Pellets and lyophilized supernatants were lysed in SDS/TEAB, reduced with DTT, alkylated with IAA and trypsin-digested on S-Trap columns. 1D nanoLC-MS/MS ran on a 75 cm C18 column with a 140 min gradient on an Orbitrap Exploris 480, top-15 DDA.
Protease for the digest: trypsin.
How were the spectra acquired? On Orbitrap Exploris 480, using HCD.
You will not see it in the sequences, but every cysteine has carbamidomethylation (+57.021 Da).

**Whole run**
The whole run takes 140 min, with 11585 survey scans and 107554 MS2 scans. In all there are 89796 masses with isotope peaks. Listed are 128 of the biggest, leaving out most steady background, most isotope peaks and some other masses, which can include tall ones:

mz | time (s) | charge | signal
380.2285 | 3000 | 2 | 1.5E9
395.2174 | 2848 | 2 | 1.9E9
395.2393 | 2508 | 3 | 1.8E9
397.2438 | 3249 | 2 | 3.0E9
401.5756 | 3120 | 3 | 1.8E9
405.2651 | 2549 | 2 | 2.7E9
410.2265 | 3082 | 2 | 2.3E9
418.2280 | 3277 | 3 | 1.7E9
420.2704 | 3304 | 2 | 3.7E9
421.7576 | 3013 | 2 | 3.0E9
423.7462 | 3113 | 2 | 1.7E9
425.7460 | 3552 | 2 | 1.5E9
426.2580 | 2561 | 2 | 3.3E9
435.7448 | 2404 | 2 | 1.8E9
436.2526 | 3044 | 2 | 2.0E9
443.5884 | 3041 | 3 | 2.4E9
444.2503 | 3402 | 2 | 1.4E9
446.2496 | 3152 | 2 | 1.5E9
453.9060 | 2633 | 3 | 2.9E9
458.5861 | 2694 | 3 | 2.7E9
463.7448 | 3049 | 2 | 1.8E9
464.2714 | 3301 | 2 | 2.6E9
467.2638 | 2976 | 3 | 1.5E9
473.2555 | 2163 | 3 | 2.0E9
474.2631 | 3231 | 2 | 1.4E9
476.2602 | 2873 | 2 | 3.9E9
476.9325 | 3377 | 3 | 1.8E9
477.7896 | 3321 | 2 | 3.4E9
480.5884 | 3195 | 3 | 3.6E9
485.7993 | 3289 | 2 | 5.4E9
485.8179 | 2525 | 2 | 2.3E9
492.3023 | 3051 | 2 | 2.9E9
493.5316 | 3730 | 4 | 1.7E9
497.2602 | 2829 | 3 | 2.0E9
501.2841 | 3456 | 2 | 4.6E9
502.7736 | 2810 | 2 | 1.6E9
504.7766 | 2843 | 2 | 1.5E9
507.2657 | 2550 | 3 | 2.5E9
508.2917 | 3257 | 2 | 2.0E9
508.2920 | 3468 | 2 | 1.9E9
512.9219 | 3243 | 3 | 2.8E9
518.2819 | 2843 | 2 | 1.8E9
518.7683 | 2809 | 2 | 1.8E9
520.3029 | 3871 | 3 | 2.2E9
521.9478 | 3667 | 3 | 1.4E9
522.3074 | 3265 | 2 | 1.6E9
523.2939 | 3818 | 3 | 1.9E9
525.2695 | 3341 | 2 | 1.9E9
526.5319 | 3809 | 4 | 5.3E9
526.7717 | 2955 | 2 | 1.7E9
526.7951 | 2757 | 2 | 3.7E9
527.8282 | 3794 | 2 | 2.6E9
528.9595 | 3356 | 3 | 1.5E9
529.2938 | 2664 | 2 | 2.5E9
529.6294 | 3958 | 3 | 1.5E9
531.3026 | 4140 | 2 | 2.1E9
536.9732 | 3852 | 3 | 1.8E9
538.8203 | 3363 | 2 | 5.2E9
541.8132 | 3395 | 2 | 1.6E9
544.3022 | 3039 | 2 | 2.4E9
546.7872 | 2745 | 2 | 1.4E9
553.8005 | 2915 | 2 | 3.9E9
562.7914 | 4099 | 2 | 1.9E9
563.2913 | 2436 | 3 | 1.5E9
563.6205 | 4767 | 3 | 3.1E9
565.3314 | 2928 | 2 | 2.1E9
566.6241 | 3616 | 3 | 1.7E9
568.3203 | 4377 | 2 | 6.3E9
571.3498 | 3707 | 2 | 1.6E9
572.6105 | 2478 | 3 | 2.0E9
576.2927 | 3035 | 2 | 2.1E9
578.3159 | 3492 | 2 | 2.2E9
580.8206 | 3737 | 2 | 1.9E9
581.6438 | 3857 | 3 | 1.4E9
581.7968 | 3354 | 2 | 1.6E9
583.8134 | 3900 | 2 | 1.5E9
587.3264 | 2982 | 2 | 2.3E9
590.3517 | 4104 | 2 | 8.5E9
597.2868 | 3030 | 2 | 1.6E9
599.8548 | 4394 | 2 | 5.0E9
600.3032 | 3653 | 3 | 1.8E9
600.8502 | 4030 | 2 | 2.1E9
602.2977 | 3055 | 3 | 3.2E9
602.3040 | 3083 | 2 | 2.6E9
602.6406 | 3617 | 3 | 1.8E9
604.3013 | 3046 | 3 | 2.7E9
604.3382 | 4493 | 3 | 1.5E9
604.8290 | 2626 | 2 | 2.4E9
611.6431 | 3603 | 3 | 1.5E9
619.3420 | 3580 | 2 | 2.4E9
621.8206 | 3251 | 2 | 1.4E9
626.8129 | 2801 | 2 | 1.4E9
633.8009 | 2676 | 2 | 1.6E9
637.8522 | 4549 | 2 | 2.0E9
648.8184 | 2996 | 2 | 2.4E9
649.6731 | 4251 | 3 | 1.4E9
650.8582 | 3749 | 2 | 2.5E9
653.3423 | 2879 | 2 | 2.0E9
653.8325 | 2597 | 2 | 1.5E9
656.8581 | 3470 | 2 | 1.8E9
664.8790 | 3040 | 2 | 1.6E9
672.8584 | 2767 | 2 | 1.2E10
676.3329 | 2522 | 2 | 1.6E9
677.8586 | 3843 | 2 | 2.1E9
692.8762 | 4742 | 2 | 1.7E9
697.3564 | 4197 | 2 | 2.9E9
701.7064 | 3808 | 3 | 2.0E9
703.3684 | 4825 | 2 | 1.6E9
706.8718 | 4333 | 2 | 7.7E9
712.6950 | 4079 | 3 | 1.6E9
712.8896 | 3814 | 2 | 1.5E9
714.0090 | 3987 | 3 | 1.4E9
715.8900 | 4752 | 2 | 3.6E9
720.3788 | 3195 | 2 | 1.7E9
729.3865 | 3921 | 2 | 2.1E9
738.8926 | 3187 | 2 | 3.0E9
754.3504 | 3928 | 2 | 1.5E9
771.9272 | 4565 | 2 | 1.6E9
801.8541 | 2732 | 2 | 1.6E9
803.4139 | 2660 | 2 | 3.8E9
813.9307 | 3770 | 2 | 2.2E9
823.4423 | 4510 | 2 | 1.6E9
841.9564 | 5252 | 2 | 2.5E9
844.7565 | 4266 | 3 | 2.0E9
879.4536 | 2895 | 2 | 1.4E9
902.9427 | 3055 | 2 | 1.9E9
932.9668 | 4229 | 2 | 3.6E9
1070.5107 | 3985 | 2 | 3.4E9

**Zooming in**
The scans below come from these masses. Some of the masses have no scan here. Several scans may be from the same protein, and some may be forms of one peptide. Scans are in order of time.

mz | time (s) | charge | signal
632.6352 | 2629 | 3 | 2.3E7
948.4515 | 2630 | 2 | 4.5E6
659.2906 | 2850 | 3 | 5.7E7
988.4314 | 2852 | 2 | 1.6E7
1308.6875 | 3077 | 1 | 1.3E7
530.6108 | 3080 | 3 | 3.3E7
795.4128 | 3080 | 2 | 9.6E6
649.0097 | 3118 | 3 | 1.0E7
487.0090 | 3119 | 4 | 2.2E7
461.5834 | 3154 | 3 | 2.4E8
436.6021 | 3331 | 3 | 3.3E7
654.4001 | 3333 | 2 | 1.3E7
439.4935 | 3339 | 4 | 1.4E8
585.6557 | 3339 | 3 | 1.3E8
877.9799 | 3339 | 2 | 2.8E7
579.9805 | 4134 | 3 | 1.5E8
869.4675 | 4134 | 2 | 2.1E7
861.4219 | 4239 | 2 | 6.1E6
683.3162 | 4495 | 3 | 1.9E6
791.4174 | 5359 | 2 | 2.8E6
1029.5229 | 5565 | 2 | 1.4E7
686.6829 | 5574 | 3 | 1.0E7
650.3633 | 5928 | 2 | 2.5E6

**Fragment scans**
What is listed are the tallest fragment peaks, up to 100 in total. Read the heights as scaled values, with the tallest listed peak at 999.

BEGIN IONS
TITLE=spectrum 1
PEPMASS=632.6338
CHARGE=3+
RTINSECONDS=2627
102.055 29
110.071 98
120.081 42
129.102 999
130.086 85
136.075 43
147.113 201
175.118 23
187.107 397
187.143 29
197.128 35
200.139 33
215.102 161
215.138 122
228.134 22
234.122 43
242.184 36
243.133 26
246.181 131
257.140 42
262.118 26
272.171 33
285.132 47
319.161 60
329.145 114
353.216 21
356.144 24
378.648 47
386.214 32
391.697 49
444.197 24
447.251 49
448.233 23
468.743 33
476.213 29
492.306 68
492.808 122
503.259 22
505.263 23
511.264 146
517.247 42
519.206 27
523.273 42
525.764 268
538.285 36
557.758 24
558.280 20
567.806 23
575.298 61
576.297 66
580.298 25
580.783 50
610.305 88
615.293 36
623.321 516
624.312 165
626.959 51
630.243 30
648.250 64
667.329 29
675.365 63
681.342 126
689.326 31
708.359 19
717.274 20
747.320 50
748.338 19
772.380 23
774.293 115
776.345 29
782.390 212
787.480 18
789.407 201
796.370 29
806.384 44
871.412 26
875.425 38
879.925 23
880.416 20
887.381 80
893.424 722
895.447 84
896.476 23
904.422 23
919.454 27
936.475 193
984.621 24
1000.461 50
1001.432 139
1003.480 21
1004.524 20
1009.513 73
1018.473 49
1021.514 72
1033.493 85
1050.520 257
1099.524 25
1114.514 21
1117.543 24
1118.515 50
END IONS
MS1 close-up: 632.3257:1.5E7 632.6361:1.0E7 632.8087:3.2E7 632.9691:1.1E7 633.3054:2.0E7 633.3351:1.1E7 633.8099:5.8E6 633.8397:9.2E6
Potential peptides:
1. HFGCQSGINITASHNPR	secure
Labelled peaks:
110.071 imm. H
120.081 imm. F
175.118 y1
257.140 a2
272.171 y2
285.132 b2
378.648 b7-H2O(2+)
386.214 y3
391.697 y7(2+)
444.197 b8(2+)
505.263 y9(2+)
523.273 y4
557.758 b10(2+)
610.305 y5
626.959 parent-NH3(3+)
630.243 b5
681.342 y6
717.274 b6
774.293 b7
782.390 y7
806.384 y15(2+)
871.412 y16-NH3(2+)
879.925 y16(2+)
887.381 b8
1001.432 b9
1009.513 y9
1114.514 b10
Likely interfering peptide: DVNFNVEKGDK (2+), giving y1 147.113, b2 215.102, y3 319.161, b3 329.145, b4 476.213, y5 576.297, y6 675.365, b6 689.326, y7 789.407, y8 936.475, b9 1003.480, y9 1050.520, b10 1118.515

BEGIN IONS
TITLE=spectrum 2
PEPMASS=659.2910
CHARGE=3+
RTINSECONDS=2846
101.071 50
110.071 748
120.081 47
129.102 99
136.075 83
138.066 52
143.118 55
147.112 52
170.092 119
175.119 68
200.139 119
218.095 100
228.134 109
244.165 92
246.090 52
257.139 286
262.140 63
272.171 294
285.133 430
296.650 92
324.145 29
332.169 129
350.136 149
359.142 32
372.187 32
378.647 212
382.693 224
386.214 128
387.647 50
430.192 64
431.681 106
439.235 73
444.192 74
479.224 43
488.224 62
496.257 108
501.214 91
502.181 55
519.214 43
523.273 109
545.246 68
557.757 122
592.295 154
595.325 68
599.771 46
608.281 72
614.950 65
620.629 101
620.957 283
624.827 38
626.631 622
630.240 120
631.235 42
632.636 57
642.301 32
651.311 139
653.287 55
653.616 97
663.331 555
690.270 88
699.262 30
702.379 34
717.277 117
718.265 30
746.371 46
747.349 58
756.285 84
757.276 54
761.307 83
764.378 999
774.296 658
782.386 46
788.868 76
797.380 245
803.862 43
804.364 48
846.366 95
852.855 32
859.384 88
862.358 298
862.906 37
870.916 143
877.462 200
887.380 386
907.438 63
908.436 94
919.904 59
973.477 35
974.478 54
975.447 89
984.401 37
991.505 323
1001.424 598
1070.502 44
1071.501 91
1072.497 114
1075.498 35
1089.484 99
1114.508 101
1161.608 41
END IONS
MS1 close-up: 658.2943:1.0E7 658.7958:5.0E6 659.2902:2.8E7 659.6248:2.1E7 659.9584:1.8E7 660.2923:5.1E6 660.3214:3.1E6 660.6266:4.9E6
Against scan 1, the neutral mass is about 79.97 Da heavier. Recurring here: scan 1's b8(2+), b9, b10, b10(2+), y1, y2, y3 and y4. Shifted by that mass, divided by the ion's charge: that scan's y5 to 690.270, y6 to 761.307, y7 to 862.358, y7(2+) to 431.681, y9 to 1089.484.
Potential peptides:
1. HFGCQSGINITAS[Phospho]HNPR	secure
Labelled peaks:
101.071 imm. Q
110.071 imm. H
120.081 imm. F
175.119 y1
200.139 internal IN-CO
228.134 internal IN
257.139 a2
262.140 y4(2+)
272.171 y2
285.133 b2
296.650 y5-H3PO4(2+)
324.145 b3-H2O
332.169 y6-H3PO4(2+)
350.136 b6-H2O(2+)
359.142 b6(2+)
372.187 internal SGIN
378.647 b7-H2O(2+)
382.693 y7-H3PO4(2+)
386.214 y3
431.681 y7(2+)
439.235 y8-H3PO4(2+)
444.192 b8(2+)
488.224 y8(2+)
496.257 y9-H3PO4(2+)
501.214 b9(2+)
502.181 b4
523.273 y4
545.246 y9(2+)
557.757 b10(2+)
592.295 y5-H3PO4
599.771 b11-NH3(2+)
608.281 b11(2+)
624.827 y12-H3PO4(2+)
626.631 parent-H3PO4(3+)
630.240 b5
653.287 parent-H2O(3+)
653.616 parent-NH3(3+)
663.331 y6-H3PO4
690.270 y5
699.262 b6-H2O
717.277 b6
756.285 b7-H2O
757.276 b7-NH3
761.307 y6
764.378 y7-H3PO4
774.296 b7
797.380 y15-H3PO4(2+)
803.862 b15-H3PO4(2+)
804.364 b15-H3PO4(2+) iso1
846.366 y15(2+)
852.855 b15(2+)
859.384 a8
862.358 y7
870.916 y16-H3PO4(2+)
877.462 y8-H3PO4
887.380 b8
919.904 y16(2+)
975.447 y8
984.401 b9-NH3
991.505 y9-H3PO4
1001.424 b9
1089.484 y9
1114.508 b10
1161.608 y11-H3PO4

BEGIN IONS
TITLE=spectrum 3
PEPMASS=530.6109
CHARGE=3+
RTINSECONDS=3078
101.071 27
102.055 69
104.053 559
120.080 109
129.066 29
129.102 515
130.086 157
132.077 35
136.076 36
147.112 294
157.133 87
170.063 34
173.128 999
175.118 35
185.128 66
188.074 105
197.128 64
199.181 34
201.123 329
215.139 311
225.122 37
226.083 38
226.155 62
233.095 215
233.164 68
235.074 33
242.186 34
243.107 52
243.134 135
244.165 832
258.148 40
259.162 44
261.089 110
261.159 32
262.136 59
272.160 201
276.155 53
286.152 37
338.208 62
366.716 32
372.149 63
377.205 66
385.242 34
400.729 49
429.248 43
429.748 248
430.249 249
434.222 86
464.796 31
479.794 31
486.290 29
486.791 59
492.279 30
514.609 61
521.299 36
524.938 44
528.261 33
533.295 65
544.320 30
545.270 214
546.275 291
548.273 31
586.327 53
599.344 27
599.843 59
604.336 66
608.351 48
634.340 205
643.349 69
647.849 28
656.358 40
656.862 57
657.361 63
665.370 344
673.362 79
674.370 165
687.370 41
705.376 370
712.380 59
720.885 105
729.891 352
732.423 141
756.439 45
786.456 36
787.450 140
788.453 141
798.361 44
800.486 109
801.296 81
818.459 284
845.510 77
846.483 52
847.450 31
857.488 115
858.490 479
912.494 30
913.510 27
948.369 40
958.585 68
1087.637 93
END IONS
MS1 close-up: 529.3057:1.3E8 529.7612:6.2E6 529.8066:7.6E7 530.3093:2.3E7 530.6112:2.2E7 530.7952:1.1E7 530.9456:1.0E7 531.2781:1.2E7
Potential peptides:
1. MENQELIKQVTEK	secure
Labelled peaks:
101.071 imm. Q
102.055 imm. E
104.053 imm. M
129.102 y1-H2O
130.086 y1-NH3
147.112 y1
233.095 a2
258.148 y2-H2O
261.089 b2
276.155 y2
366.716 y6(2+)
372.149 internal ENQ
377.205 y3
479.794 y8(2+)
524.938 parent-NH3(3+)
544.320 y9(2+)
599.344 y10-H2O(2+)
608.351 y10(2+)
656.862 y11-NH3(2+)
657.361 y11-NH3(2+) iso1
665.370 y11(2+)
720.885 y12-H2O(2+)
729.891 y12(2+)
732.423 y6
845.510 y7
958.585 y8
1087.637 y9
Likely interfering peptide: SIAIKPWDK (2+), giving b2 201.123, b3 272.160, b4 385.242, y4 545.270, y5 673.362, y7 857.488

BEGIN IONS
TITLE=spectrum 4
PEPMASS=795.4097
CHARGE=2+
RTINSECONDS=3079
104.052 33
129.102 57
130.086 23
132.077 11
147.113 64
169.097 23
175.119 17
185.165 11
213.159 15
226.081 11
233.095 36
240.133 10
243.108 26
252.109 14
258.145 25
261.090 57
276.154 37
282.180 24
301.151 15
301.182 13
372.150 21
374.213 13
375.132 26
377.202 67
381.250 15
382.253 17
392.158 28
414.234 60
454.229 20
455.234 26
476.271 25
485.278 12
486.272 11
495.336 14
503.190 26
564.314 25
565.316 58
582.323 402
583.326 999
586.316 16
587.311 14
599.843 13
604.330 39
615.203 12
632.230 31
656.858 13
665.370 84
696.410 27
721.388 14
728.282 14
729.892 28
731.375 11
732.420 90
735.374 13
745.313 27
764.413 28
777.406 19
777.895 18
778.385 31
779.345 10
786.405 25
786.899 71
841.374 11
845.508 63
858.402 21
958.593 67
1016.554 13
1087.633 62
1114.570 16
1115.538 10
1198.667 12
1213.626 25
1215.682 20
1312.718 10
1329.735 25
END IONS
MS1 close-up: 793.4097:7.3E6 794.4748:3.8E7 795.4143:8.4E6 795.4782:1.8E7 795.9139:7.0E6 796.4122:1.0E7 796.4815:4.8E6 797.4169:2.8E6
The same neutral mass as scan 3, at another charge and at about the same time. The peaks in common include scan 3's y2, y3, y6, y7, y8, y9, y11(2+) and y12(2+).
Potential peptides:
1. MENQELIKQVTEK	secure
Labelled peaks:
104.052 imm. M
129.102 y1-H2O
130.086 y1-NH3
147.113 y1
233.095 a2
258.145 y2-H2O
261.090 b2
276.154 y2
372.150 internal ENQ
375.132 b3
377.202 y3
476.271 y4
503.190 b4
586.316 y5-H2O
604.330 y5
615.203 b5-NH3
632.230 b5
656.858 y11-NH3(2+)
665.370 y11(2+)
729.892 y12(2+)
732.420 y6
745.313 b6
786.405 parent-H2O(2+)
786.899 parent-NH3(2+)
841.374 b7-NH3
845.508 y7
858.402 b7
958.593 y8
1087.633 y9
1198.667 y10-NH3
1213.626 b10
1215.682 y10
1312.718 y11-NH3
1329.735 y11

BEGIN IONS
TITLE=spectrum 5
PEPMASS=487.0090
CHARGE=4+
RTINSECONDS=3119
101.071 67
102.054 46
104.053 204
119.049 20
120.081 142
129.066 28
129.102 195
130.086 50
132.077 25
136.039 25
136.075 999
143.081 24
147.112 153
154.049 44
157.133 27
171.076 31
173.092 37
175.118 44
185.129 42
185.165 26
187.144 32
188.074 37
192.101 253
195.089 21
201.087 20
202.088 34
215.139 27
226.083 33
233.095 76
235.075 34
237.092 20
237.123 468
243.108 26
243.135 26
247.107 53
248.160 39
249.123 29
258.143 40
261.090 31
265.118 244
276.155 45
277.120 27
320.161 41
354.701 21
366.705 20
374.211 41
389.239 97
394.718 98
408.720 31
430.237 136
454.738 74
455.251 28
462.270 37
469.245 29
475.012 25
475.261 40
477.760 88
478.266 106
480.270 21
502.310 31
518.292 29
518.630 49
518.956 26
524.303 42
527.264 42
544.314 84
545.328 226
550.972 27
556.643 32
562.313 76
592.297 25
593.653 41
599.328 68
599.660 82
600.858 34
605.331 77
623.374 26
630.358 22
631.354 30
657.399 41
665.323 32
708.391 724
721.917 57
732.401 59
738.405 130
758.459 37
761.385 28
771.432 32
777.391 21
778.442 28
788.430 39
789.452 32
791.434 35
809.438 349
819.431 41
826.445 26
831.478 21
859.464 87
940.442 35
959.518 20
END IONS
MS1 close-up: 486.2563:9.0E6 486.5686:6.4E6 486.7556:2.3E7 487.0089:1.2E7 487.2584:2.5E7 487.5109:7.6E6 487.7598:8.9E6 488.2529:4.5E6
Compared with scan 3, this peptide measures about 355.20 Da heavier. Recurring here: scan 3's b2. Shifted by that mass, divided by the ion's charge: that scan's y1 to 502.310 (y4 here), y2 to 631.354 (y5 here), y3 to 732.401 (y6 here), y6(2+) to 544.314 (y9(2+) here), y8(2+) to 657.399 (y11(2+) here).
Potential peptides:
1. MENQELIKQVTEKAQR	probable
Labelled peaks:
101.071 imm. Q
102.054 imm. E
104.053 imm. M
175.118 y1
233.095 a2
261.090 b2
366.705 y6(2+)
374.211 y3
480.270 y8(2+)
502.310 y4
524.303 y13(3+)
544.314 y9(2+)
562.313 y14(3+)
600.858 y10(2+)
605.331 y15(3+)
631.354 y5
657.399 y11(2+)
721.917 y12(2+)
732.401 y6
831.478 y7
959.518 y8

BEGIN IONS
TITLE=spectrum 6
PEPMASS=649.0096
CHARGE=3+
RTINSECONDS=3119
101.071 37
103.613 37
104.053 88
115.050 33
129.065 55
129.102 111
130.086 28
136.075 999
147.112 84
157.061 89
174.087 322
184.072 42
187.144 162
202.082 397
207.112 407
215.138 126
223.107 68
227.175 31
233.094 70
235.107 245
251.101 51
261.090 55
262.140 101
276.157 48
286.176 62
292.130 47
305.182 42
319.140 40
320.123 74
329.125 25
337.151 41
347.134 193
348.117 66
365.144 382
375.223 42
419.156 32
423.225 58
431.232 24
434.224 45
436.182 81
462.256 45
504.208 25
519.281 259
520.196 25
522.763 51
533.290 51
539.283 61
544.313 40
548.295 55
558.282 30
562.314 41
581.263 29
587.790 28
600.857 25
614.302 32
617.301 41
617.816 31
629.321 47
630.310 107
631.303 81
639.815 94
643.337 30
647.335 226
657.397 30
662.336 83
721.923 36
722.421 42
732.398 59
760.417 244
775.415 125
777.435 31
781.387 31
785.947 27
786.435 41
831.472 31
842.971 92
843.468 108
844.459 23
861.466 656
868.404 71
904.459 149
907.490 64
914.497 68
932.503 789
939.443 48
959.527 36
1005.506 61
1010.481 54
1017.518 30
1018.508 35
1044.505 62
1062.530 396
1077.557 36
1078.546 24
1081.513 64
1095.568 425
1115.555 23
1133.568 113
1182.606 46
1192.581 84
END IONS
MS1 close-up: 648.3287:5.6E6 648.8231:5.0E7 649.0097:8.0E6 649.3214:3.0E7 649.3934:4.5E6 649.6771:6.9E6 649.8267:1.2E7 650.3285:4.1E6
The same neutral mass as scan 5, at another charge and at about the same time. Recurring here: that scan's y6, y7, y8, y9(2+), y10(2+), y11(2+), y12(2+) and y14(3+).
Potential peptides:
1. MENQELIKQVTEKAQR	probable
Labelled peaks:
101.071 imm. Q
104.053 imm. M
233.094 a2
261.090 b2
347.134 a3
544.313 y9(2+)
562.314 y14(3+)
600.857 y10(2+)
643.337 parent-NH3(3+)
657.397 y11(2+)
721.923 y12(2+)
722.421 y12(2+) iso1
732.398 y6
777.435 y13-NH3(2+)
785.947 y13(2+)
831.472 y7
842.971 y14(2+)
843.468 y14(2+) iso1
907.490 y15(2+)
959.527 y8
Likely interfering peptide: YAGTELEVEGTK (2+), giving y1 147.112, b2 235.107, b3 292.130, y3 305.182, y4 434.224, y5 533.290, y6 662.336, y7 775.415, y8 904.459, y9 1005.506, y10 1062.530, y11 1133.568

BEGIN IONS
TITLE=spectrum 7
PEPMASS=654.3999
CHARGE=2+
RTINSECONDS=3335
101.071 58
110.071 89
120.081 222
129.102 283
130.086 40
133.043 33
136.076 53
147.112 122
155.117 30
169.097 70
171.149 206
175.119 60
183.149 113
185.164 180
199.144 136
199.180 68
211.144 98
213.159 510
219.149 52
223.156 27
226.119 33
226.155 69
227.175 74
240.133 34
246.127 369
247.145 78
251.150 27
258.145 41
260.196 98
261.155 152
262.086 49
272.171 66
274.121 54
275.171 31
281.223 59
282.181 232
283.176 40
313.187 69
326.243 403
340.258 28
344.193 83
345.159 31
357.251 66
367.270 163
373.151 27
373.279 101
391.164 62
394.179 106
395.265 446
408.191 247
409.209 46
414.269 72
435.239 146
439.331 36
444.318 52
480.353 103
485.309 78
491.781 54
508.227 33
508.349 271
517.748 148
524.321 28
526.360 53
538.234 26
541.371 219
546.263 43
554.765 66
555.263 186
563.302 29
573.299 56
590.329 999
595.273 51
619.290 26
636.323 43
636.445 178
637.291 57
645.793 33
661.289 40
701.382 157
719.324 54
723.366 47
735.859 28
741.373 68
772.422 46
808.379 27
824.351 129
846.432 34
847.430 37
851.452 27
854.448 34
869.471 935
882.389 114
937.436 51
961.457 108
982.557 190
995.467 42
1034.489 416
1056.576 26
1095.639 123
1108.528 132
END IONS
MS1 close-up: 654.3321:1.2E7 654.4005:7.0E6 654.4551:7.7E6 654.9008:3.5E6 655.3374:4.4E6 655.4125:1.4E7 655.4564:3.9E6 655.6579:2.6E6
Potential peptides:
1. VILSKDYKTLK	probable
Labelled peaks:
129.102 y1-H2O
130.086 y1-NH3
136.076 imm. Y
147.112 y1
185.164 a2
213.159 b2
260.196 y2
326.243 b3
395.265 b4-H2O
491.781 y8(2+)
541.371 b5
982.557 y8
1095.639 y9
Likely interfering peptide: CIPLYDENQR (2+), giving y1 175.119, b2 274.121, y4 546.263, y5 661.289, y6 824.351, y7 937.436, y8 1034.489

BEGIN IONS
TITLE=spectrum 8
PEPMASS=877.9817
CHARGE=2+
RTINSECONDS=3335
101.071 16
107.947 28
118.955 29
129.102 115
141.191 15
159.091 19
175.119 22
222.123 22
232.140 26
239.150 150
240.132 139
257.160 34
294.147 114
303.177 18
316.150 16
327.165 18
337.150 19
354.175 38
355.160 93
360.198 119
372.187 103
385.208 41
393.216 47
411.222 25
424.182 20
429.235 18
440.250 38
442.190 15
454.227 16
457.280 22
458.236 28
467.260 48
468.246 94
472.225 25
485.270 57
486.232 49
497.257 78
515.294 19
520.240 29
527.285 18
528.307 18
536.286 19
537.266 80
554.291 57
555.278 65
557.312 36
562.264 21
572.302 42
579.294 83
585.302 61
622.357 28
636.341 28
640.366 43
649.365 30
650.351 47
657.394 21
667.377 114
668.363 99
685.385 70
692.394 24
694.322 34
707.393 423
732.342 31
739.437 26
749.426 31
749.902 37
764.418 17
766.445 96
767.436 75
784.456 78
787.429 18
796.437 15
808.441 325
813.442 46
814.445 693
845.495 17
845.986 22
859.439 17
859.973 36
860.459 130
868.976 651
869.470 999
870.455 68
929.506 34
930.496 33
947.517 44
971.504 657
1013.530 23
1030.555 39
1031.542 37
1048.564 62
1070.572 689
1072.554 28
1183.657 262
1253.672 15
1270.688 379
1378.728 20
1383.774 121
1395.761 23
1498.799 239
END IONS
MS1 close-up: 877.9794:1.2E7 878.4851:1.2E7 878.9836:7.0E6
Potential peptides:
1. QKDLSIVYTPLHGAGR	secure
Labelled peaks:
101.071 a1
175.119 y1
232.140 y2
239.150 b2-H2O
240.132 b2-NH3
257.160 b2
303.177 y3
316.150 internal DLS
354.175 b3-H2O
355.160 b3-NH3
360.198 y4
372.187 b3
429.235 internal DLSI
457.280 a4
467.260 b4-H2O
468.246 b4-NH3
485.270 b4
497.257 y5
554.291 b5-H2O
555.278 b5-NH3
572.302 b5
657.394 a6
667.377 b6-H2O
668.363 b6-NH3
685.385 b6
692.394 y13(2+)
707.393 y7
749.902 y14(2+)
766.445 b7-H2O
767.436 b7-NH3
784.456 b7
808.441 y8
868.976 parent-H2O(2+)
869.470 parent-NH3(2+)
929.506 b8-H2O
930.496 b8-NH3
947.517 b8
971.504 y9
1030.555 b9-H2O
1031.542 b9-NH3
1048.564 b9
1070.572 y10
1183.657 y11
1253.672 y12-NH3
1270.688 y12
1378.728 b12-NH3
1383.774 y13
1395.761 b12
1498.799 y14

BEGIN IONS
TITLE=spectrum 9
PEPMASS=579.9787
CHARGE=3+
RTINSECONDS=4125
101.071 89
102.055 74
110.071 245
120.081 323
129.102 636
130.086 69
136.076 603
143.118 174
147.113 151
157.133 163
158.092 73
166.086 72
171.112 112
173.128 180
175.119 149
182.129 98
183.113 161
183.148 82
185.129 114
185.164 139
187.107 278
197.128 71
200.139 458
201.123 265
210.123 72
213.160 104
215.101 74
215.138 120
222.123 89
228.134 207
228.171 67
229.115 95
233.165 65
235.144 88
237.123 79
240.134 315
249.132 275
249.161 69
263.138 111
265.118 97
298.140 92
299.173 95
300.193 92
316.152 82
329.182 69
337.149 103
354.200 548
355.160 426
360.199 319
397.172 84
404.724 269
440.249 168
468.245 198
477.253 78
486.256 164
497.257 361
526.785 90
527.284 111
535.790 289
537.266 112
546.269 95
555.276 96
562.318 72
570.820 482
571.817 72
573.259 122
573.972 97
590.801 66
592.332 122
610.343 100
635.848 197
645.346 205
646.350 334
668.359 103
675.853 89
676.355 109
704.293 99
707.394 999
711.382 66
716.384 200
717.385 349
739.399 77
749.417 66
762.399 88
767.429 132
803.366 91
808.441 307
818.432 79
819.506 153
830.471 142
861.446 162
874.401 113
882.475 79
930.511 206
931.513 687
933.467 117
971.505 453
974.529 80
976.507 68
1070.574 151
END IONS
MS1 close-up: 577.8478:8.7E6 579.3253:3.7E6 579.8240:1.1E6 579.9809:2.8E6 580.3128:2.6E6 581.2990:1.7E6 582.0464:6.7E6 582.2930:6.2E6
Compared with scan 8, the neutral mass is about 17.03 Da lighter. Shared peaks include scan 8's y1, y4, y5, y7, y8, y9 and y10. Shifted by that mass: scan 8's b3 to 355.160, b4 to 468.245, b5 to 555.276, b6 to 668.359, b7 to 767.429.
Potential peptides:
1. [Gln->pyro-Glu]-QKDLSIVYTPLHGAGR	secure
Labelled peaks:
101.071 imm. Q
110.071 imm. H
136.076 imm. Y
158.092 y1-NH3
173.128 internal LS-CO
175.119 y1
183.113 internal LS-H2O
185.164 internal IV-CO
201.123 internal LS
213.160 internal IV
222.123 b2-H2O
235.144 internal VY-CO
237.123 internal YT-CO
240.134 b2
249.132 y5(2+)
263.138 internal VY
265.118 internal YT
298.140 internal DLS-H2O
300.193 internal SIV
316.152 internal DLS
337.149 b3-H2O
354.200 y7(2+)
355.160 b3
360.199 y4
404.724 y8(2+)
440.249 a4
468.245 b4
477.253 y9-H2O(2+)
486.256 y9(2+)
497.257 y5
526.785 y10-H2O(2+)
527.284 a5
535.790 y10(2+)
537.266 b5-H2O
555.276 b5
573.972 parent-H2O(3+)
592.332 y11(2+)
610.343 y6
635.848 y12(2+)
668.359 b6
707.394 y7
749.417 b7-H2O
767.429 b7
808.441 y8
971.505 y9
1070.574 y10

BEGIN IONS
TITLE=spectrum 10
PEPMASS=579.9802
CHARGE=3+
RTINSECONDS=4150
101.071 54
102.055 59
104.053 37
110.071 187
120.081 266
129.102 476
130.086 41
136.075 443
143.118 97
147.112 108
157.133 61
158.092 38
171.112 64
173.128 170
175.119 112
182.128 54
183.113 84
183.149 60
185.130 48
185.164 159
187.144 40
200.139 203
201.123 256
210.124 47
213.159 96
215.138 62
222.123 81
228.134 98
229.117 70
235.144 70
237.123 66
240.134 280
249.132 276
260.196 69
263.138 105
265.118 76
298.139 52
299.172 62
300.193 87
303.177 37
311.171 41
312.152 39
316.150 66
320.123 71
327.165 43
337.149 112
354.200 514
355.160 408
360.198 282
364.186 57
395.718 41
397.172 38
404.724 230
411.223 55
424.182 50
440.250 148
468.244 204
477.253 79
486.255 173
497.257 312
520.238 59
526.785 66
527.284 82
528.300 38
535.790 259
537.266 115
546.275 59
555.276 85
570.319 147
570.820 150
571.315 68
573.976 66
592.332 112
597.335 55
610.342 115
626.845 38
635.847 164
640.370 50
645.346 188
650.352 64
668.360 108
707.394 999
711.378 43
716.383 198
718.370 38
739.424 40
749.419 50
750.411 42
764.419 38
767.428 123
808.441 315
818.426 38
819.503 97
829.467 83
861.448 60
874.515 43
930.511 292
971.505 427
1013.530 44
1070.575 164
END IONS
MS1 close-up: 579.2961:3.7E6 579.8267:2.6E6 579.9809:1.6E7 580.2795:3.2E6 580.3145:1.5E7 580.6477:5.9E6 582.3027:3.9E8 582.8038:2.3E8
The same precursor as scan 9 and at about the same time. Recurring here: that scan's y8, y8(2+), y9, y9(2+), y10, y10(2+), y11(2+) and y12(2+).
Potential peptides:
1. [Gln->pyro-Glu]-QKDLSIVYTPLHGAGR	secure
Labelled peaks:
101.071 imm. Q
110.071 imm. H
136.075 imm. Y
158.092 y1-NH3
173.128 internal LS-CO
175.119 y1
183.113 internal LS-H2O
185.164 internal IV-CO
201.123 internal LS
213.159 internal IV
222.123 b2-H2O
229.117 internal DL
235.144 internal VY-CO
237.123 internal YT-CO
240.134 b2
249.132 y5(2+)
263.138 internal VY
265.118 internal YT
298.139 internal DLS-H2O
300.193 internal SIV
303.177 y3
316.150 internal DLS
327.165 a3
337.149 b3-H2O
354.200 y7(2+)
355.160 b3
360.198 y4
364.186 internal VYT
395.718 y8-H2O(2+)
404.724 y8(2+)
440.250 a4
468.244 b4
477.253 y9-H2O(2+)
486.255 y9(2+)
497.257 y5
526.785 y10-H2O(2+)
527.284 a5
535.790 y10(2+)
537.266 b5-H2O
555.276 b5
573.976 parent-H2O(3+)
592.332 y11(2+)
610.342 y6
626.845 y12-H2O(2+)
635.847 y12(2+)
640.370 a6
650.352 b6-H2O
668.360 b6
707.394 y7
749.419 b7-H2O
767.428 b7
808.441 y8
971.505 y9
1013.530 b9-H2O
1070.575 y10

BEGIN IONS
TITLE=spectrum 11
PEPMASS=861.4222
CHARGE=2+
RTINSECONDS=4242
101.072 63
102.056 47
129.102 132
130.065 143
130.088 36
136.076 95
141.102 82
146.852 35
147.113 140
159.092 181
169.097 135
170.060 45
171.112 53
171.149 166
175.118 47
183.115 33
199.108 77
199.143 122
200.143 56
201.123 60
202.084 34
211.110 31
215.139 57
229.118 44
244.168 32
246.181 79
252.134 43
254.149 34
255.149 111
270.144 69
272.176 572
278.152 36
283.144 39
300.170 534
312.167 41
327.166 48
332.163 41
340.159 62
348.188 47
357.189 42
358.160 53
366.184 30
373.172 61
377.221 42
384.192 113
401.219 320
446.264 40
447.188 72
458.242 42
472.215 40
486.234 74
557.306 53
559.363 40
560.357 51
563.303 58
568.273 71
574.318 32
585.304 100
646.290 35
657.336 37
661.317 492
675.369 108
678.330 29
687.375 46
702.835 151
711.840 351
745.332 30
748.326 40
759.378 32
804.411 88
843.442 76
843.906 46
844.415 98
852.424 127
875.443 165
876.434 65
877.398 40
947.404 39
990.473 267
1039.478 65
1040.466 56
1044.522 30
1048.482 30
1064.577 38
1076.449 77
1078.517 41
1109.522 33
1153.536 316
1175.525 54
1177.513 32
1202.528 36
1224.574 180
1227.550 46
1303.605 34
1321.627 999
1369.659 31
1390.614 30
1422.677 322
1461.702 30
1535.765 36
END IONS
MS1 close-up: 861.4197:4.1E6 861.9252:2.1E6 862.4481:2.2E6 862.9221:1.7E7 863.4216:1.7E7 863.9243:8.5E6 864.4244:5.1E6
Potential peptides:
1. WLTPAYDAETQAEVK	secure
Labelled peaks:
102.056 imm. E
129.102 y1-H2O
130.088 y1-NH3
136.076 imm. Y
141.102 internal PA-CO
147.113 y1
159.092 imm. W
169.097 internal PA
171.112 internal TP-CO
199.108 internal TP
201.123 internal EV-CO
215.139 internal LT
229.118 internal EV
246.181 y2
252.134 internal TPA-H2O
270.144 internal TPA
272.176 a2
300.170 b2
332.163 internal PAY
401.219 b3
446.264 y4
447.188 internal PAYD
568.273 y10-H2O(2+)
574.318 y5
661.317 y12(2+)
675.369 y6
702.835 y13-H2O(2+)
711.840 y13(2+)
759.378 y14-H2O(2+)
804.411 y7
852.424 parent-H2O(2+)
875.443 y8
990.473 y9
1153.536 y10
1224.574 y11
1303.605 y12-H2O
1321.627 y12
1422.677 y13
1535.765 y14

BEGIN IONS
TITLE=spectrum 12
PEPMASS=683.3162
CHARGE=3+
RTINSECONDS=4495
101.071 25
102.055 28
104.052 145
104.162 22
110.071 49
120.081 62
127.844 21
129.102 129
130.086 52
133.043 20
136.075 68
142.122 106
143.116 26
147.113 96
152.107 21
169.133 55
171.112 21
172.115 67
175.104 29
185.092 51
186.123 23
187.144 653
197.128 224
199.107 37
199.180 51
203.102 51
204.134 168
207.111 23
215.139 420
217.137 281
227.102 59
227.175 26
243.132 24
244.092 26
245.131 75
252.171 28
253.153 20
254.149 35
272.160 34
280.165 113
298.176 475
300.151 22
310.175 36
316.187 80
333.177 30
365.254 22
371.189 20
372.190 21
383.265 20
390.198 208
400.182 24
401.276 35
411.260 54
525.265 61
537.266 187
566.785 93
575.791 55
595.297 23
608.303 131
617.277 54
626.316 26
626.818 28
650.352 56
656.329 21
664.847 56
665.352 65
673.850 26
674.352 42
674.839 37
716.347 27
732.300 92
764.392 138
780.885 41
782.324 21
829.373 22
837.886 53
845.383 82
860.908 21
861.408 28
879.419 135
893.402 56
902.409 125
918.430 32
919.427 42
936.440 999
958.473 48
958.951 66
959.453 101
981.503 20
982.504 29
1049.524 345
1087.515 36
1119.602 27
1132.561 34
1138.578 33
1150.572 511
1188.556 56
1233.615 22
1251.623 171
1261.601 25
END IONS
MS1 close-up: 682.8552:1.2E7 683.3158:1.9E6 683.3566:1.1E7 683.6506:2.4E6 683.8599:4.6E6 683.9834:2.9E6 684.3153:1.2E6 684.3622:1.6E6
Potential peptides:
1. MLENEDKTELIDCFYK	secure
Labelled peaks:
102.055 imm. E
104.052 imm. M
120.081 imm. F
129.102 y1-H2O
130.086 y1-NH3
133.043 imm. C(cam)
136.075 imm. Y
147.113 y1
217.137 a2
245.131 b2
310.175 y2
617.277 y4
716.347 b12(2+)
829.373 y13-NH3(2+)
837.886 y13(2+)
845.383 y6
893.402 y14-H2O(2+)
902.409 y14(2+)
958.473 y7
958.951 y15(2+)
959.453 y15(2+) iso1
1087.515 y8
1188.556 y9

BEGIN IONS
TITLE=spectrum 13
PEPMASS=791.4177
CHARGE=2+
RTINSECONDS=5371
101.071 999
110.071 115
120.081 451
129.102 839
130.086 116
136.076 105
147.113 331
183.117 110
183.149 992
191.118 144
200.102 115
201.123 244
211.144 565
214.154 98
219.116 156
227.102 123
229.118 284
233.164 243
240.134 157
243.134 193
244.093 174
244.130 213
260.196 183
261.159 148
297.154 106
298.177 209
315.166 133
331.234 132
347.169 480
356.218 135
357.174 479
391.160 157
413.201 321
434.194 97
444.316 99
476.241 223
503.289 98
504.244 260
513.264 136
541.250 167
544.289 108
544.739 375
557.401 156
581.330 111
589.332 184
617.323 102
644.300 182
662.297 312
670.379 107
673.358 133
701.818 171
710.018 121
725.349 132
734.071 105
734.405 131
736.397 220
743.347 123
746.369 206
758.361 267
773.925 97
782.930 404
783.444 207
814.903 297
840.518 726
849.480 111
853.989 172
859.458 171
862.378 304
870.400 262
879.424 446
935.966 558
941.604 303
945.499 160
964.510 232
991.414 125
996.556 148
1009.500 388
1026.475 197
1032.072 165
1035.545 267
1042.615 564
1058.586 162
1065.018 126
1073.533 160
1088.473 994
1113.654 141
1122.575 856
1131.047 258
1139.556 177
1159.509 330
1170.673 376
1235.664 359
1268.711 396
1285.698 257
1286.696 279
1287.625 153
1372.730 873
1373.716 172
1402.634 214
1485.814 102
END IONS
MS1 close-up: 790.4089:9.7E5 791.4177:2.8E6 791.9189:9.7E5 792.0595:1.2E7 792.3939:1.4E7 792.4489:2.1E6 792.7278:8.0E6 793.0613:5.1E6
Potential peptides:
1. FAQISADIFSANGIK	secure
Labelled peaks:
101.071 imm. Q
120.081 imm. F
129.102 y1-H2O
130.086 y1-NH3
147.113 y1
191.118 a2
219.116 b2
260.196 y2
347.169 b3
589.332 y6
673.358 y13-H2O(2+)
736.397 y7
849.480 y8
964.510 y9
1035.545 y10
1122.575 y11
1235.664 y12
Likely interfering peptide: LDQFLELIDKAPEAEGEEKAE (3+), giving b2 229.118, b3 357.174, b4 504.244, y6 662.297, b6 746.369, b7 859.458, y8 862.378, y9 991.414, y10 1088.473, y11 1159.509, b11 1286.696, y13 1402.634

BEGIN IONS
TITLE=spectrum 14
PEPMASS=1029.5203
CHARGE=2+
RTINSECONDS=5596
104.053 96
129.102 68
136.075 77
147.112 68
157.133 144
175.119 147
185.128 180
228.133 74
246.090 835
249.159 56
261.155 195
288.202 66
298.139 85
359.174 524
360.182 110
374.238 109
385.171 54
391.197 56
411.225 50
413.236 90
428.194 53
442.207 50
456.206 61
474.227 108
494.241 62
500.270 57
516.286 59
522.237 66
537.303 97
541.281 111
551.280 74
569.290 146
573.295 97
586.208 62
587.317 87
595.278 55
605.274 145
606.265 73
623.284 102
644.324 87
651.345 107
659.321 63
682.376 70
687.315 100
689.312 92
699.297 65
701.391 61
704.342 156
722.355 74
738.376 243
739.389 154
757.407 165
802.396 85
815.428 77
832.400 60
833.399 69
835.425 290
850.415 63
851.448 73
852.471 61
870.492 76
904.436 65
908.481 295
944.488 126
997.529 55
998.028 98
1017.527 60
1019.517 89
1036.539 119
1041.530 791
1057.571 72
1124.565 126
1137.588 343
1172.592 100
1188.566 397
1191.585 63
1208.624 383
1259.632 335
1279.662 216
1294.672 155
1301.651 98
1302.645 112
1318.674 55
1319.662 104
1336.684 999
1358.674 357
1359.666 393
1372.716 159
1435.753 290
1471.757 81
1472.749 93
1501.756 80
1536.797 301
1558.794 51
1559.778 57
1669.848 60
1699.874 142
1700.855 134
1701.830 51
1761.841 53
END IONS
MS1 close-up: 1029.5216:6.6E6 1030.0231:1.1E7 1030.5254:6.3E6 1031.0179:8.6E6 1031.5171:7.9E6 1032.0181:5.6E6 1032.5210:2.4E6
Potential peptides:
1. MNIYTVGAATQGLSNYLNK	secure
Labelled peaks:
104.053 imm. M
129.102 y1-H2O
136.075 imm. Y
147.112 y1
228.133 internal NI
246.090 b2
261.155 y2
359.174 b3
374.238 y3
391.197 internal NIY
494.241 a4
522.237 b4
537.303 y4
605.274 b5-H2O
623.284 b5
651.345 y5
704.342 b6-H2O
722.355 b6
738.376 y6
832.400 b8-H2O
850.415 b8
908.481 y8
1019.517 y9-NH3
1036.539 y9
1137.588 y10
1208.624 y11
1279.662 y12
1302.645 b13-H2O
1318.674 y13-H2O
1319.662 y13-NH3
1336.684 y13
1435.753 y14
1536.797 y15
1699.874 y16

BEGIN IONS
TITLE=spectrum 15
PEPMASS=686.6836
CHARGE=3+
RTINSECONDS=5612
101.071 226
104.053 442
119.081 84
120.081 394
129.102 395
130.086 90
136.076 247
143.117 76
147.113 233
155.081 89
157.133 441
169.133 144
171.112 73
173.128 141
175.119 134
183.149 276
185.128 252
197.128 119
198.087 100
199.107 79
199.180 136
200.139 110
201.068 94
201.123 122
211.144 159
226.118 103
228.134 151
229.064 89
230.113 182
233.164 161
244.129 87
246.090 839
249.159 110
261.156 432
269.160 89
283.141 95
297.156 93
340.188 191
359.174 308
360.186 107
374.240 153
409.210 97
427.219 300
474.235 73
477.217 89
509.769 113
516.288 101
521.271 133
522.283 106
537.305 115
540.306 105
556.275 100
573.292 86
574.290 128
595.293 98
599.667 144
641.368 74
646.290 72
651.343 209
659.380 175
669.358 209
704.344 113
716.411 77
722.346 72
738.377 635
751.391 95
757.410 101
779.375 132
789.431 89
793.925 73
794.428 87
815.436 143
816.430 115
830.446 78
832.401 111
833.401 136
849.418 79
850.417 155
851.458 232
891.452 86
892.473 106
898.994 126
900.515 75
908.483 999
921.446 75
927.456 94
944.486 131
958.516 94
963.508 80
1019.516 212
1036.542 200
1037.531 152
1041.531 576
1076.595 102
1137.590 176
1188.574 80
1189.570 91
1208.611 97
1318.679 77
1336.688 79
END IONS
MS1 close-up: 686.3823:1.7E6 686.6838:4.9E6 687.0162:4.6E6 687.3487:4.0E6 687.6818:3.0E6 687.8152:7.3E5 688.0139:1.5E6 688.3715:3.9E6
The same neutral mass as scan 14, in a different charge state and at about the same time. Shared peaks include scan 14's y4, y5, y6, y8, y9, y10, y11 and y13.
Potential peptides:
1. MNIYTVGAATQGLSNYLNK	secure
Labelled peaks:
101.071 imm. Q
104.053 imm. M
129.102 y1-H2O
130.086 y1-NH3
136.076 imm. Y
143.117 internal GL-CO
147.113 y1
171.112 internal GL
173.128 internal TV-CO
200.139 internal NI-CO
201.123 internal TV
228.134 internal NI
229.064 b2-NH3
230.113 internal TQ
244.129 y2-NH3
246.090 b2
261.156 y2
359.174 b3
374.240 y3
509.769 y9-H2O(2+)
537.305 y4
651.343 y5
704.344 b6-H2O
722.346 b6
738.377 y6
779.375 b7
832.401 b8-H2O
850.417 b8
851.458 y7
891.452 y8-NH3
908.483 y8
921.446 b9
1019.516 y9-NH3
1036.542 y9
1137.590 y10
1189.570 b12-H2O
1208.611 y11
1318.679 y13-H2O
1336.688 y13

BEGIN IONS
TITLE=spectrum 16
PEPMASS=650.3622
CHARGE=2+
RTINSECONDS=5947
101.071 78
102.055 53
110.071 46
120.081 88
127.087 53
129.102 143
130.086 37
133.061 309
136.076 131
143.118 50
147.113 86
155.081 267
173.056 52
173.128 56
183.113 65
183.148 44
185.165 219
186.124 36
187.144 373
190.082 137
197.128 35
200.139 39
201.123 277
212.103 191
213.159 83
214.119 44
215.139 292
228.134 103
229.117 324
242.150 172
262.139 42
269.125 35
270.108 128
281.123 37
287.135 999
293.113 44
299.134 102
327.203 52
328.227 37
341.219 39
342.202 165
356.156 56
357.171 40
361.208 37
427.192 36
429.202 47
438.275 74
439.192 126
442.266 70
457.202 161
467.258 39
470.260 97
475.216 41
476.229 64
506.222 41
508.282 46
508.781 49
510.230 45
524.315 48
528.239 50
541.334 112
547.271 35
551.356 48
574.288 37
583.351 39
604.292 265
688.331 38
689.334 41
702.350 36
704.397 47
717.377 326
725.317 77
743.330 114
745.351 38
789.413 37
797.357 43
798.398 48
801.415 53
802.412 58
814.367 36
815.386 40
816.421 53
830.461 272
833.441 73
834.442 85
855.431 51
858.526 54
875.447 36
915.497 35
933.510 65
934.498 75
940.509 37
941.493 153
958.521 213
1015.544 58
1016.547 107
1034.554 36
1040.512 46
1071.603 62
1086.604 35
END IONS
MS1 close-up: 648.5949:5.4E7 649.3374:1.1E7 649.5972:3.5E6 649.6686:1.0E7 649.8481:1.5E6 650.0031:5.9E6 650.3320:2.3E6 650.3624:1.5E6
Potential peptides:
1. DLIQIIGADVDK	secure
Labelled peaks:
101.071 imm. Q
129.102 y1-H2O
130.086 y1-NH3
147.113 y1
201.123 a2
229.117 b2
242.150 internal IGA
262.139 y2
342.202 b3
361.208 y3
470.260 b4
547.271 y5
604.292 y6
717.377 y7
830.461 y8
940.509 y9-H2O
941.493 y9-NH3
958.521 y9
1071.603 y10
Likely interfering peptide: TLINVYEVTVAPNSGTPGN (3+), giving y1 133.061, y2 190.082, b2 215.139, y3 287.135, b4 442.266, b5 541.334, b6 704.397, y8 743.330, y9 814.367, b7 833.441

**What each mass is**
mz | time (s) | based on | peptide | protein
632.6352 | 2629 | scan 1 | HFGCQSGINITASHNPR | Phospho-sugar mutase (A0A415N1S1)
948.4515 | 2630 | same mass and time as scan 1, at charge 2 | HFGCQSGINITASHNPR | Phospho-sugar mutase (A0A415N1S1)
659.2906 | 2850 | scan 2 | HFGCQSGINITAS[Phospho]HNPR | Phospho-sugar mutase (A0A415N1S1)
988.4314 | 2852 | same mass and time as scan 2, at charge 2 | HFGCQSGINITAS[Phospho]HNPR | Phospho-sugar mutase (A0A415N1S1)
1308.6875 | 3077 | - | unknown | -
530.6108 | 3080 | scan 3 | MENQELIKQVTEK | Phospho-sugar mutase (A0A415N1S1)
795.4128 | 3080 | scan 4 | MENQELIKQVTEK | Phospho-sugar mutase (A0A415N1S1)
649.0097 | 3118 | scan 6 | MENQELIKQVTEKAQR | Phospho-sugar mutase (A0A415N1S1)
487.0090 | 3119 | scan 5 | MENQELIKQVTEKAQR | Phospho-sugar mutase (A0A415N1S1)
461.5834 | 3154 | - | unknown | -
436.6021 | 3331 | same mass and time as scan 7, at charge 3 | VILSKDYKTLK | a variant or close relative of Phospho-sugar mutase (A0A415N1S1)
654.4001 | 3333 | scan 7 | VILSKDYKTLK | a variant or close relative of Phospho-sugar mutase (A0A415N1S1)
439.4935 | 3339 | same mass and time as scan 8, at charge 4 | QKDLSIVYTPLHGAGR | Phospho-sugar mutase (A0A415N1S1)
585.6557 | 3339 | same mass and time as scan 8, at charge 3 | QKDLSIVYTPLHGAGR | Phospho-sugar mutase (A0A415N1S1)
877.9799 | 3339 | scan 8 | QKDLSIVYTPLHGAGR | Phospho-sugar mutase (A0A415N1S1)
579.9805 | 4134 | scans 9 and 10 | [Gln->pyro-Glu]-QKDLSIVYTPLHGAGR | Phospho-sugar mutase (A0A415N1S1)
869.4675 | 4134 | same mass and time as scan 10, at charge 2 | [Gln->pyro-Glu]-QKDLSIVYTPLHGAGR | Phospho-sugar mutase (A0A415N1S1)
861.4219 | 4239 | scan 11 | WLTPAYDAETQAEVK | Phospho-sugar mutase (A0A415N1S1)
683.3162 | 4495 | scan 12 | MLENEDKTELIDCFYK | Phospho-sugar mutase (A0A415N1S1)
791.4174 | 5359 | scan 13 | FAQISADIFSANGIK | Phospho-sugar mutase (A0A415N1S1)
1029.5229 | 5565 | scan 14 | MNIYTVGAATQGLSNYLNK | Phospho-sugar mutase (A0A415N1S1)
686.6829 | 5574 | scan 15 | MNIYTVGAATQGLSNYLNK | Phospho-sugar mutase (A0A415N1S1)
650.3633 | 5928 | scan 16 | DLIQIIGADVDK | Phospho-sugar mutase (A0A415N1S1)

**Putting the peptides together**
- Scans 1, 2, 3, 4, 5, 6, 7, 8, 9, 10, 11, 12, 13, 14, 15 and 16: 10 peptides of Phospho-sugar mutase (DWZ95_18470, A0A415N1S1, Bacteroides intestinalis) or of its close relatives.